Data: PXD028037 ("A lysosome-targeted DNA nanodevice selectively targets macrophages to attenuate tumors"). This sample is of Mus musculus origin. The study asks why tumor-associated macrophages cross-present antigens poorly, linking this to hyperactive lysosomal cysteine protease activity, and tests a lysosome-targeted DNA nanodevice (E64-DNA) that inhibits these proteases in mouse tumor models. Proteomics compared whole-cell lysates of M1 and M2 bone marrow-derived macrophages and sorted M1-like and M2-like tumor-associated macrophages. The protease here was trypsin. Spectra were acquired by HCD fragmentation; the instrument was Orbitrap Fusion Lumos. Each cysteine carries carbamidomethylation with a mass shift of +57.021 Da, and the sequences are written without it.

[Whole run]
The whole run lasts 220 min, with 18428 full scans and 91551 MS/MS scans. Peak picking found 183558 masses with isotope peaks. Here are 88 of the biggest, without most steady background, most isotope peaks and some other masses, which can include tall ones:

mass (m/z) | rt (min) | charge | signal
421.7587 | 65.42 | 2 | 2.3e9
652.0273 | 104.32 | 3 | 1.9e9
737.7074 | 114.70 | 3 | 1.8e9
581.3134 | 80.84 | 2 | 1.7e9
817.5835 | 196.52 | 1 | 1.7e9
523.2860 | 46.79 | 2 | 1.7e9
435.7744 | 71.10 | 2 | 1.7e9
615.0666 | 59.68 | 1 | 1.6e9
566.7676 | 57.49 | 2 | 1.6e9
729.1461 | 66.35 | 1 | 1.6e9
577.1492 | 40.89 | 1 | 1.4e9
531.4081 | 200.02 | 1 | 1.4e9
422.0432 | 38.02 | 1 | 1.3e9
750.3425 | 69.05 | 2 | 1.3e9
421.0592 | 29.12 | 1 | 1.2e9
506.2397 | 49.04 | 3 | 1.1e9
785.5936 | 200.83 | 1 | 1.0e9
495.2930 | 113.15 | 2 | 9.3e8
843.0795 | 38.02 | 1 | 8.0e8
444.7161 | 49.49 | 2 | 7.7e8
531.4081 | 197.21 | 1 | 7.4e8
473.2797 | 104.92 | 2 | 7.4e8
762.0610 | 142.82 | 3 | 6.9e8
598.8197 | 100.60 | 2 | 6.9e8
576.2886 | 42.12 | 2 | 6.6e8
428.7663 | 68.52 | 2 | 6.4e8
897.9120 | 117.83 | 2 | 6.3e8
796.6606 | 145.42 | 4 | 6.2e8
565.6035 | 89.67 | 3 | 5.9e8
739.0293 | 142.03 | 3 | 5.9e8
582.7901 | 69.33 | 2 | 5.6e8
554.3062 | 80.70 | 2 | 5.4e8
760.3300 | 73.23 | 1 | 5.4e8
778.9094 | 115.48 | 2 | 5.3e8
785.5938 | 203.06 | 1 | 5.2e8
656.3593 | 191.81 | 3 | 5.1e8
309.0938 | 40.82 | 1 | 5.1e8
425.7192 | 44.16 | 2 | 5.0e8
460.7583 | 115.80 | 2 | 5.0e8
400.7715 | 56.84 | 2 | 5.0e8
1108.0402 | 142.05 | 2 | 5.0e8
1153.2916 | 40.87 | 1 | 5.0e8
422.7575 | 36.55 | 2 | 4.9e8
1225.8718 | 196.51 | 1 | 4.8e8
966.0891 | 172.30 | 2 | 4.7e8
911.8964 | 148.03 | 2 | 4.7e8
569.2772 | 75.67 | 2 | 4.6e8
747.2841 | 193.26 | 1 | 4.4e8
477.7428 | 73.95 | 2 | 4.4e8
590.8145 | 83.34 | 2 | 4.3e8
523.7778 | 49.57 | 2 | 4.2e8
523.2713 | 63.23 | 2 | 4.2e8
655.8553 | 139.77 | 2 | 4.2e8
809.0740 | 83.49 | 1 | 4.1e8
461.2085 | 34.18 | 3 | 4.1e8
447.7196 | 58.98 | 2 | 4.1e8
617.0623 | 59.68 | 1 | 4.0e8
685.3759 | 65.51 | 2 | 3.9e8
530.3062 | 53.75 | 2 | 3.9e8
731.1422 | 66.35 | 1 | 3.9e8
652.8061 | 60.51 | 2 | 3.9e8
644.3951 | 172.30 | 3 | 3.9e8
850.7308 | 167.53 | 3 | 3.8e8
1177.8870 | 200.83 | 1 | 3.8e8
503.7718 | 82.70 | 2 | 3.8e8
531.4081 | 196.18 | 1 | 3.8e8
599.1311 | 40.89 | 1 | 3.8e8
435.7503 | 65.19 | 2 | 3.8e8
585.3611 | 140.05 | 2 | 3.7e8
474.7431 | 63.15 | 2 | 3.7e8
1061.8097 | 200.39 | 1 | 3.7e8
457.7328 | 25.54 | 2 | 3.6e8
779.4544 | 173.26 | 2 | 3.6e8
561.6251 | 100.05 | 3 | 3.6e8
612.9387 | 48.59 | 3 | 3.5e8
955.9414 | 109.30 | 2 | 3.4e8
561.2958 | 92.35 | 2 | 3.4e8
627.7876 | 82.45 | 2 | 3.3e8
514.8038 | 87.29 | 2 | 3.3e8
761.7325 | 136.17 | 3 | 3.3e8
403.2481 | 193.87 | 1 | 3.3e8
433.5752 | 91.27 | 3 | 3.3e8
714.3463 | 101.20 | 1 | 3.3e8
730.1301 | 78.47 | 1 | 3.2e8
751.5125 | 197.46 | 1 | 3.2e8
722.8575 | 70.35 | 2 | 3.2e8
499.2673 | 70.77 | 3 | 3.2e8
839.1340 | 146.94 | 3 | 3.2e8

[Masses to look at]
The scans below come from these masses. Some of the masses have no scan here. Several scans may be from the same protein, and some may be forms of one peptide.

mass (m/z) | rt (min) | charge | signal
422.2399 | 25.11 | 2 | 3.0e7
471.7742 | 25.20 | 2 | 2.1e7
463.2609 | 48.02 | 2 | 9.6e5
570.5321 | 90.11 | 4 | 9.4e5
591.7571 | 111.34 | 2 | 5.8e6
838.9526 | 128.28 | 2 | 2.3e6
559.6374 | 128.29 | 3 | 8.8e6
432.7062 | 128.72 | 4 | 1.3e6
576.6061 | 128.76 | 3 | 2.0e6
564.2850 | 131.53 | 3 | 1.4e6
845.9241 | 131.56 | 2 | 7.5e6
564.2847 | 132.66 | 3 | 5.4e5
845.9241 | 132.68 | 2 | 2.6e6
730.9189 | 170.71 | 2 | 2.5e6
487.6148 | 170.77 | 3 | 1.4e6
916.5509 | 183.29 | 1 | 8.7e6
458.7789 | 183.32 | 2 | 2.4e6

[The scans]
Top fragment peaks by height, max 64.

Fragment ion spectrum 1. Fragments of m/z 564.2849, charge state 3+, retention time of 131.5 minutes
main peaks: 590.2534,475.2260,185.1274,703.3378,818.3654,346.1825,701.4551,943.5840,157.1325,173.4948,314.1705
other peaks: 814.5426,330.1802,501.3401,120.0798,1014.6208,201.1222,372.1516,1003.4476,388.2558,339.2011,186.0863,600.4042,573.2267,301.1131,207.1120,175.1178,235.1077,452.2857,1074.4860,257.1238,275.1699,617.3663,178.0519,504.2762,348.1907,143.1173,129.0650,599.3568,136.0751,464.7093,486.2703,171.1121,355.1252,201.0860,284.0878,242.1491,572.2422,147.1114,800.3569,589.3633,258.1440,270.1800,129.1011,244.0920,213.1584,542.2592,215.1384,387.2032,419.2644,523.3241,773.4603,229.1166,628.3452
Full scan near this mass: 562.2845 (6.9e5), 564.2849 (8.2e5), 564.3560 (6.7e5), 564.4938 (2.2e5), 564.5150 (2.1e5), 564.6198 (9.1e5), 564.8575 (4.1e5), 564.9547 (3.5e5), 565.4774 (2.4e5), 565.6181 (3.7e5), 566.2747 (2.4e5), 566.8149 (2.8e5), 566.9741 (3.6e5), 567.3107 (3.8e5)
Leading candidate: FSLVGIAGQDLN[Deamidated]EGNR (near certain, 99%)
Peaks accounted for: y1 175.1178; y3 346.1825; y4 475.2260; y5 590.2534; y6 703.3378; y7 818.3654; y9 1003.4476; y10 1074.4860; b2 235.1077; b3 348.1907; b5 504.2762; b6 617.3663; y5-H2O 572.2422; y5-NH3 573.2267; y7-H2O 800.3569; y8-H2O++ 464.7093; b3-H2O 330.1802; b5-H2O 486.2703; b6-H2O 599.3568; a2 207.1120; int(AG) 129.0650; int(GI-CO) 143.1173; int(IA-CO) 157.1325; int(GI) 171.1121; int(IA) 185.1274; int(GQ) 186.0863; int(SL) 201.1222; int(LV) 213.1584; int(DL) 229.1166; int(GIA) 242.1491; int(QD) 244.0920; int(AGQ) 257.1238; int(LVG) 270.1800; int(GQD) 301.1131; int(AGQD) 372.1516; F immonium 120.0798

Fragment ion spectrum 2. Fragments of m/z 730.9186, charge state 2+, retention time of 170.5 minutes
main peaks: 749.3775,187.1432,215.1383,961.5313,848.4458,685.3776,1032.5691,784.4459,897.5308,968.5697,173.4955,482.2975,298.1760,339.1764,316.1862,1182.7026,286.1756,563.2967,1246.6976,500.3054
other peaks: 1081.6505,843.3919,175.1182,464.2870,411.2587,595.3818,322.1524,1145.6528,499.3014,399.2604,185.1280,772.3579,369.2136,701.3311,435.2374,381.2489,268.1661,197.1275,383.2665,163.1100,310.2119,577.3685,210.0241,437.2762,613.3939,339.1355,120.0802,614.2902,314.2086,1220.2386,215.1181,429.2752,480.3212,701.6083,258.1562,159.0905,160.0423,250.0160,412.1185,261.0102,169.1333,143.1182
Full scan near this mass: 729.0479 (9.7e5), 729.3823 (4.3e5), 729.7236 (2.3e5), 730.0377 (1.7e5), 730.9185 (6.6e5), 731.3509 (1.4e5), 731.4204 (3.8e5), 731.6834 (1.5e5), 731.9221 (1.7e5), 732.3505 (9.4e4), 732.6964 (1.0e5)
Leading candidate: TLTLALVWQLM[Oxidation]R (near certain, 99%)
Peaks accounted for: y1 175.1182; y2 322.1524; y3 435.2374; y4 563.2967; y5 749.3775; y6 848.4458; y7 961.5313; y8 1032.5691; y9 1145.6528; y10 1246.6976; b2 215.1383; b3 316.1862; b4 429.2752; b5 500.3054; b6 613.3939; y2-CH4SO 258.1562; y4-CH4SO 499.3014; y5-CH4SO 685.3776; y6-CH4SO 784.4459; y7-CH4SO 897.5308; y8-CH4SO 968.5697; y9-CH4SO 1081.6505; y10-CH4SO 1182.7026; b2-H2O 197.1275; b3-H2O 298.1760; b4-H2O 411.2587; b5-H2O 482.2975; b6-H2O 595.3818; a2 187.1432; int(LA) 185.1280; int(TLA-H2O) 268.1661; int(TLA) 286.1756; int(LTLA) 399.2604; W immonium 159.0905

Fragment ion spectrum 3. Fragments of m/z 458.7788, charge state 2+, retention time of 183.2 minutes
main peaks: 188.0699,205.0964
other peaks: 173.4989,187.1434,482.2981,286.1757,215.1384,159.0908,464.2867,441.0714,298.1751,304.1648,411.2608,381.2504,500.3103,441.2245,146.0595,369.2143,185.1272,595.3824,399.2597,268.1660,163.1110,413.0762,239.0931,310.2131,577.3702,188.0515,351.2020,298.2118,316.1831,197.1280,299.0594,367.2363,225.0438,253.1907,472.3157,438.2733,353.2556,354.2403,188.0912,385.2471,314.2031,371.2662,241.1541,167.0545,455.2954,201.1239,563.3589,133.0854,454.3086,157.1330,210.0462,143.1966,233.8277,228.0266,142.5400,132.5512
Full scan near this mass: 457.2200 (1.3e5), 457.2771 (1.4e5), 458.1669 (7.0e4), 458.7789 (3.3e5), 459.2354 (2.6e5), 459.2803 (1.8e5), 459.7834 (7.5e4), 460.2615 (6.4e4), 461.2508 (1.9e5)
Compared with scan 2, this peptide measures about 544.28 Da lighter. Recurring here: scan 2's b2, b3 and b5. Moved by the same mass: that scan's y5 to 205.0964 (y1 here), y6 to 304.1648 (y2 here).
Leading candidate: TLTLALVW (near certain, 98%)
Peaks accounted for: y1 205.0964; y2 304.1648; b2 215.1384; b3 316.1831; b5 500.3103; b2-H2O 197.1280; b3-H2O 298.1751; b4-H2O 411.2608; b5-H2O 482.2981; b6-H2O 595.3824; a2 187.1434; int(TLA-H2O) 268.1660; int(TLA) 286.1757; int(LAL) 298.2118; int(LTLA) 399.2597; W immonium 159.0908

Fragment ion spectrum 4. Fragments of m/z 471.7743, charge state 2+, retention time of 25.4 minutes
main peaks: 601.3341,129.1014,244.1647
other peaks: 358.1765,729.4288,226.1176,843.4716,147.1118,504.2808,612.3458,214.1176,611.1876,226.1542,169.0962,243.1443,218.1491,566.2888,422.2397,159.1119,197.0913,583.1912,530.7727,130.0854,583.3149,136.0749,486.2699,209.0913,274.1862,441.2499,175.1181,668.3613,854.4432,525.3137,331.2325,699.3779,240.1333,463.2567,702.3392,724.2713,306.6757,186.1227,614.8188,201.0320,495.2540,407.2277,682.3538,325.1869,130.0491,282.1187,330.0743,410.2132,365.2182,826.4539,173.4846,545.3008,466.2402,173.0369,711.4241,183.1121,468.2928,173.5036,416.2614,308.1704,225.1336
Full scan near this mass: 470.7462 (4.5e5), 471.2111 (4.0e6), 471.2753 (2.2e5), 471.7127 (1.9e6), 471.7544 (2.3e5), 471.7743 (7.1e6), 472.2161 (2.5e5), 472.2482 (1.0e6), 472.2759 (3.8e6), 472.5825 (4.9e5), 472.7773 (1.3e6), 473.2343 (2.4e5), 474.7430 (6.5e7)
Leading candidate: VNKPPYPK (near certain, 99%)
Peaks accounted for: y1 147.1118; y2 244.1647; y3 407.2277; y4 504.2808; y5 601.3341; y6 729.4288; y6++ 365.2182; y7 843.4716; y7++ 422.2397; b2 214.1176; b6 699.3779; y1-H2O 129.1014; y1-NH3 130.0854; y2-H2O 226.1542; y4-H2O 486.2699; b2-NH3 197.0913; b3-NH3 325.1869; b6-NH3 682.3538; a2 186.1227; prec-NH3++ 463.2567; int(NK) 243.1443; int(PPY) 358.1765; Y immonium 136.0749

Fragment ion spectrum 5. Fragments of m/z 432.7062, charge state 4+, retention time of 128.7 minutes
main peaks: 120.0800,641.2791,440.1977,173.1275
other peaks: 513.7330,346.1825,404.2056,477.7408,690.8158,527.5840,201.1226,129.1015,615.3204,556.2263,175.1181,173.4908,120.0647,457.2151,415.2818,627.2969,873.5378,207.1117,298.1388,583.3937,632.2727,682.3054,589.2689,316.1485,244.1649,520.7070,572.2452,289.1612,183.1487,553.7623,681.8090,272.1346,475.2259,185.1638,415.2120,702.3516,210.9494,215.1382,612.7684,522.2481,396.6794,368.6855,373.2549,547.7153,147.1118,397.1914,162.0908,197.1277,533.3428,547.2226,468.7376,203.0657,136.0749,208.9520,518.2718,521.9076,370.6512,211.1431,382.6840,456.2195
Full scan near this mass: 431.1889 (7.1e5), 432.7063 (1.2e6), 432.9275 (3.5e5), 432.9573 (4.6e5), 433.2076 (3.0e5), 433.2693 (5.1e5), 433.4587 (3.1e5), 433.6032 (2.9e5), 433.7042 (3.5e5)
Against scan 1, this peptide measures about 36.96 Da heavier. Shared peaks include that scan's y1, y3 and y4.
Leading candidate: FSLVGIAGQDLNEGNR with a calcium ion in place of two protons (+37.947 Da); the site is not settled (very likely, 90%)
Peaks accounted for: y1 175.1181; y2 289.1612; y3 346.1825; y4 475.2259; y5 589.2689; y6 702.3516; y9++ 520.7070; y10++ 556.2263; y11++ 612.7684; y12++ 641.2791; y13++ 690.8158; y2-NH3 272.1346; y4-H2O 457.2151; y5-NH3 572.2452; y10-H2O++ 547.2226; y10-NH3++ 547.7153; y12-H2O++ 632.2727; y13-H2O++ 681.8090; y13-NH3++ 682.3054; a2 207.1117; int(SL-CO) 173.1275; int(SL) 201.1226; F immonium 120.0800

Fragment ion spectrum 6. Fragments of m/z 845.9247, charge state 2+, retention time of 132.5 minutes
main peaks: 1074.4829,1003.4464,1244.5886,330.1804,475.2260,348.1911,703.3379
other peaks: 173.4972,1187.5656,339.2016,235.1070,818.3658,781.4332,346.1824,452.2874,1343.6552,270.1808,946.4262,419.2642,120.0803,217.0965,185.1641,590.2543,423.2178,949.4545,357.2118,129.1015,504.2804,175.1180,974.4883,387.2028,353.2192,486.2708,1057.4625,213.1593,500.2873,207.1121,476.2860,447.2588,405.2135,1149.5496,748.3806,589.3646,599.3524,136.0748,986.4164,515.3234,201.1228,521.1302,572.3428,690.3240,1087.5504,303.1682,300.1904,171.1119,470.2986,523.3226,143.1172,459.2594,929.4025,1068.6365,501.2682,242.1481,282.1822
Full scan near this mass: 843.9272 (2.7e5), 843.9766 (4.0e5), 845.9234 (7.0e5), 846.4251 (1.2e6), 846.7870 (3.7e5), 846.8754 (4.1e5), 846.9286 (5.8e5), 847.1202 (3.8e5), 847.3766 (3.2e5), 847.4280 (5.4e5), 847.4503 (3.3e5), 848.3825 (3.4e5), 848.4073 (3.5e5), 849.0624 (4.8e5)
Same neutral mass as scan 1, in a different charge state. Shared peaks include scan 1's y1, y3, y4, y5, y6, y7, y9 and y10.
Leading candidate: FSLVGIAGQDLN[Deamidated]EGNR (near certain, 99%)
Peaks accounted for: y1 175.1180; y3 346.1824; y4 475.2260; y5 590.2543; y6 703.3379; y7 818.3658; y8 946.4262; y9 1003.4464; y10 1074.4829; y11 1187.5656; y12 1244.5886; y13 1343.6552; b2 235.1070; b3 348.1911; b4 447.2588; b5 504.2804; y8-NH3 929.4025; y9-NH3 986.4164; y10-NH3 1057.4625; b2-H2O 217.0965; b3-H2O 330.1804; b5-H2O 486.2708; b6-H2O 599.3524; a2 207.1121; a4 419.2642; a5 476.2860; int(GI-CO) 143.1172; int(GI) 171.1119; int(LV-CO) 185.1641; int(SL) 201.1228; int(LV) 213.1593; int(GIA) 242.1481; int(LVG) 270.1808; int(SLV-H2O) 282.1822; int(SLV) 300.1904; int(SLVG) 357.2118; F immonium 120.0803

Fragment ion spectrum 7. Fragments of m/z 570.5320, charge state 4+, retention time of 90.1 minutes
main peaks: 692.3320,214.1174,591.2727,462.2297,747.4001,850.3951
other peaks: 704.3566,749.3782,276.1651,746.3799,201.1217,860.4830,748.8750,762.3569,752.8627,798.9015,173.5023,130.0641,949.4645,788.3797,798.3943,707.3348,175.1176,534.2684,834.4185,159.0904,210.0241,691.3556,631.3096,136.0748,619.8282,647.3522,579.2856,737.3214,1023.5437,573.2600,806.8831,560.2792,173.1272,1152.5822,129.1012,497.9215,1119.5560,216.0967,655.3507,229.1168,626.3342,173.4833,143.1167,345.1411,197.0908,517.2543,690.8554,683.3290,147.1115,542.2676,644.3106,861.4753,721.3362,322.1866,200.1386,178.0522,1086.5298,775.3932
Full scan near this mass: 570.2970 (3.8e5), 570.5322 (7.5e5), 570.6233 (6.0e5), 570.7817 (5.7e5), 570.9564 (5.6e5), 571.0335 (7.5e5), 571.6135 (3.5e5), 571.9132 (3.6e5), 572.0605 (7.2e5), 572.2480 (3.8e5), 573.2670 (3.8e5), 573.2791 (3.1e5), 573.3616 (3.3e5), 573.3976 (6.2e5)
Leading candidate: ALHKPENQDIDWGALEGETR (very likely, 90%)
Peaks accounted for: y1 175.1176; y2 276.1651; y4 462.2297; y5 591.2727; y6 704.3566; y7 775.3932; b3 322.1866; b9++ 517.2543; b11++ 631.3096; b13++ 752.8627; b14++ 788.3797; y5-H2O 573.2600; W immonium 159.0904

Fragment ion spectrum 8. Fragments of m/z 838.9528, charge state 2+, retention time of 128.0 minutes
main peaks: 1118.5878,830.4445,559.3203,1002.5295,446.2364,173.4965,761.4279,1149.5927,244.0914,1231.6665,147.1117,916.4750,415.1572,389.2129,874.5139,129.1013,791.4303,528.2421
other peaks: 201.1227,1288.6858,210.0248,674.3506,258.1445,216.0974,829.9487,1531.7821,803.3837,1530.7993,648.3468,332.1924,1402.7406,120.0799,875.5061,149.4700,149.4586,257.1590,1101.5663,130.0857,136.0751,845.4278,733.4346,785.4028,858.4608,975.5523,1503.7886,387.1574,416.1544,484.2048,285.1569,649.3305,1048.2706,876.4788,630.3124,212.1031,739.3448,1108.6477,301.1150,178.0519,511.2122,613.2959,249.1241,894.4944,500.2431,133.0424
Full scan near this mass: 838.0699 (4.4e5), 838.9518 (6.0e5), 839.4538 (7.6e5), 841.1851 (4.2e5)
Leading candidate: RYTLNILEDIGGGQK (near certain, 99%)
Peaks accounted for: y1 147.1117; y3 332.1924; y4 389.2129; y5 446.2364; y6 559.3203; y7 674.3506; y8 803.3837; y9 916.4750; b5 648.3468; b6 761.4279; b7 874.5139; b9 1118.5878; b10 1231.6665; b11 1288.6858; b13 1402.7406; b14 1530.7993; y1-H2O 129.1013; y1-NH3 130.0857; y2-H2O 257.1590; y2-NH3 258.1445; y14-NH3 1503.7886; b9-NH3 1101.5663; a6 733.4346; prec-H2O++ 829.9487; prec-NH3++ 830.4445; int(IGGG) 285.1569; Y immonium 136.0751
Looks chimeric with: NEGNIFPNPEATFVK (2+, m/z 838.92): b2 244.0914; b3 301.1150; b4 415.1572; b5 528.2421; y7 791.4303; y9 1002.5295; y10 1149.5927

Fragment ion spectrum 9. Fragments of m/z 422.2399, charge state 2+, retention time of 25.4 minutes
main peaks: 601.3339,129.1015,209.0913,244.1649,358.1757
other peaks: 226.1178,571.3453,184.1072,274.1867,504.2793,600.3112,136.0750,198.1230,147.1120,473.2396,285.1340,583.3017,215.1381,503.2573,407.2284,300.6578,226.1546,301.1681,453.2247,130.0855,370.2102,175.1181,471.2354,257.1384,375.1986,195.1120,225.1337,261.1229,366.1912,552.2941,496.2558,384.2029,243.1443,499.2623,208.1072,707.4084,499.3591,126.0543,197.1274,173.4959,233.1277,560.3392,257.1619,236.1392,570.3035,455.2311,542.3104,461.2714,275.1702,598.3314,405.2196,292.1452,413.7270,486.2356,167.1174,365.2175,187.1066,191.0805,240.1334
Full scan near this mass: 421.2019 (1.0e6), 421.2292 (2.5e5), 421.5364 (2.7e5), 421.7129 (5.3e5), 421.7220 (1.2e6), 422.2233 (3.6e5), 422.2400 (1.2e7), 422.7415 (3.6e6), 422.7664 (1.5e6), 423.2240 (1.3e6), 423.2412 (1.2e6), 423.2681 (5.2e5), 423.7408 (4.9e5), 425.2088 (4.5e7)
Against scan 4, the neutral mass is about 99.07 Da lighter. The peaks in common include that scan's y1, y2, y3, y4, y5 and y6++. Moved by the same mass: that scan's b6 to 600.3112 (b5 here).
Leading candidate: NKPPYPK (near certain, 99%)
Peaks accounted for: y1 147.1120; y2 244.1649; y3 407.2284; y4 504.2793; y5 601.3339; y5++ 301.1681; y6++ 365.2175; b2 243.1443; b5 600.3112; b5++ 300.6578; y1-H2O 129.1015; y1-NH3 130.0855; y2-H2O 226.1546; b2-H2O 225.1337; b2-NH3 226.1178; b5-NH3++ 292.1452; prec-NH3++ 413.7270; int(PP-CO) 167.1174; int(PP) 195.1120; int(PY-CO) 233.1277; int(PY) 261.1229; int(PPY) 358.1757; Y immonium 136.0750

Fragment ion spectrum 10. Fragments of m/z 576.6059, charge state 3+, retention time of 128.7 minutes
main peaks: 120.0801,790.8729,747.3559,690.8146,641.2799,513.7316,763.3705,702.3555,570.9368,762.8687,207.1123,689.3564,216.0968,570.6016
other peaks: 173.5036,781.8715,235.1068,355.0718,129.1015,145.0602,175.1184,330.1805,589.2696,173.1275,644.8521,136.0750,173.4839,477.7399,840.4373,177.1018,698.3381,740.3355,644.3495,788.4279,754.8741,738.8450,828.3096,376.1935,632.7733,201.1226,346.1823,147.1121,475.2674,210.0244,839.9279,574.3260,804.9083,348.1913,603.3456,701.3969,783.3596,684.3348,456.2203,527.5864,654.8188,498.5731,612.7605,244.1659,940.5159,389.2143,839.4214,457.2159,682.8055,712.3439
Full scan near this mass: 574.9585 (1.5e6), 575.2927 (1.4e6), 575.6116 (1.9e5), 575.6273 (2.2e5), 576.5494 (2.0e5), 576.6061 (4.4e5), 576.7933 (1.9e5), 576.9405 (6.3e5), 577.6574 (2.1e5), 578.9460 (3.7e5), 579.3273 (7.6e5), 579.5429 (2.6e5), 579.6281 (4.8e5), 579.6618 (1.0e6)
Same neutral mass as scan 5, at another charge and at about the same time. Recurring here: scan 5's y1, y3, y5, y6, y11++, y12++ and y13++.
Leading candidate: FSLVGIAGQDLNEGNR with a calcium ion in place of two protons (+37.947 Da) (unlocalised) (very likely, 90%)
Peaks accounted for: y1 175.1184; y3 346.1823; y5 589.2696; y6 702.3555; y11++ 612.7605; y12++ 641.2799; y13++ 690.8146; y14++ 747.3559; y14+++ 498.5731; y15++ 790.8729; y15+++ 527.5864; b2 235.1068; b3 348.1913; y4-H2O 457.2159; y6-H2O 684.3348; y12-NH3++ 632.7733; y14-NH3++ 738.8450; y15-H2O++ 781.8715; b3-H2O 330.1805; a2 207.1123; prec-H2O+++ 570.6016; prec-NH3+++ 570.9368; int(SL-CO) 173.1275; int(SL) 201.1226; F immonium 120.0801

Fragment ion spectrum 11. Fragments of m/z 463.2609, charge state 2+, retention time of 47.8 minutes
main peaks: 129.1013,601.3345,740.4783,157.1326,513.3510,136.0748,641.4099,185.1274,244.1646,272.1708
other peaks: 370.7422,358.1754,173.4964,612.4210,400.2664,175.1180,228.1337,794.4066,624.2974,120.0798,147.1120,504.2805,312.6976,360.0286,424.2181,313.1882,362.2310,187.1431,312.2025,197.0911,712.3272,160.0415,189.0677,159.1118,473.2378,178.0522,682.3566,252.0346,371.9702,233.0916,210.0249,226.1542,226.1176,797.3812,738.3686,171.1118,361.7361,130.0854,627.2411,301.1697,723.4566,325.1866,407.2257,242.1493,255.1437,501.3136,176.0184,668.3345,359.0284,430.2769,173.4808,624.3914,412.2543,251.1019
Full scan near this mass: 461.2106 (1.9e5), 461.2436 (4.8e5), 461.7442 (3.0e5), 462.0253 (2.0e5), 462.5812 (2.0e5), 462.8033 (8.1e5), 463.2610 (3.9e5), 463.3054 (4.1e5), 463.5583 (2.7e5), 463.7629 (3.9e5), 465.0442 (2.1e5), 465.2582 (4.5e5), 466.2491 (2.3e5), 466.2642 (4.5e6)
Against scan 4, the neutral mass is about 17.03 Da lighter. Recurring here: scan 4's y1, y2, y3, y4 and y5. Moved by the same mass: that scan's b2 to 197.0911, b6 to 682.3566.
Leading candidate: VN[Ammonia-loss]KPPYPK (likely, 70%)
Peaks accounted for: y1 147.1120; y2 244.1646; y3 407.2257; y4 504.2805; y5 601.3345; y5++ 301.1697; b2 197.0911; b3 325.1866; b6 682.3566; y1-H2O 129.1013; y1-NH3 130.0854; y2-H2O 226.1542; int(PPY) 358.1754; Y immonium 136.0748

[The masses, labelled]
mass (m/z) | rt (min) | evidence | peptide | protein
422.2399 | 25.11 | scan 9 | NKPPYPK | Lcp1 (or a close relative)
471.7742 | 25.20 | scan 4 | VNKPPYPK | Lcp1 (or a close relative)
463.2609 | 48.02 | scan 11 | VN[Ammonia-loss]KPPYPK (uncertain) | Lcp1 (or a close relative), if the peptide is right
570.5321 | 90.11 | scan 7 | ALHKPENQDIDWGALEGETR | Lcp1
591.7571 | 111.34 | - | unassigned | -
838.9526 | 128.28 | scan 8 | RYTLNILEDIGGGQK | Lcp1
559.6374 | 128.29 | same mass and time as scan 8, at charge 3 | RYTLNILEDIGGGQK | Lcp1
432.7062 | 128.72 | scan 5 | FSLVGIAGQDLNEGNR with a calcium ion in place of two protons (+37.947 Da) (unlocalised) | Lcp1
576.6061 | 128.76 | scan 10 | FSLVGIAGQDLNEGNR with a calcium ion in place of two protons (+37.947 Da); the site is not settled | Lcp1
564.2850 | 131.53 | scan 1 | FSLVGIAGQDLN[Deamidated]EGNR | Lcp1
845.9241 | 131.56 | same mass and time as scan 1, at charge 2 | FSLVGIAGQDLN[Deamidated]EGNR | Lcp1
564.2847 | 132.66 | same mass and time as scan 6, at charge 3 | FSLVGIAGQDLN[Deamidated]EGNR | Lcp1
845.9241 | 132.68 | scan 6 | FSLVGIAGQDLN[Deamidated]EGNR | Lcp1
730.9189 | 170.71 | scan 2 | TLTLALVWQLM[Oxidation]R | Lcp1 (or a close relative)
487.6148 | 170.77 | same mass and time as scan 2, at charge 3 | TLTLALVWQLM[Oxidation]R | Lcp1 (or a close relative)
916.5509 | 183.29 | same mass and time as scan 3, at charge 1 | TLTLALVW | Lcp1 (or a close relative)
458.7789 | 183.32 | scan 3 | TLTLALVW | Lcp1 (or a close relative)

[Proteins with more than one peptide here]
- Scans 1, 2, 3, 4, 5, 6, 7, 8, 9 and 10: 7 peptides of Plastin-2 (Lcp1, Q61233). These scans cover residues 376-395, 442-449 and 473-515 of its 627 residues. 4 of the peptides could also come from a close relative. Scan 11 may belong here too.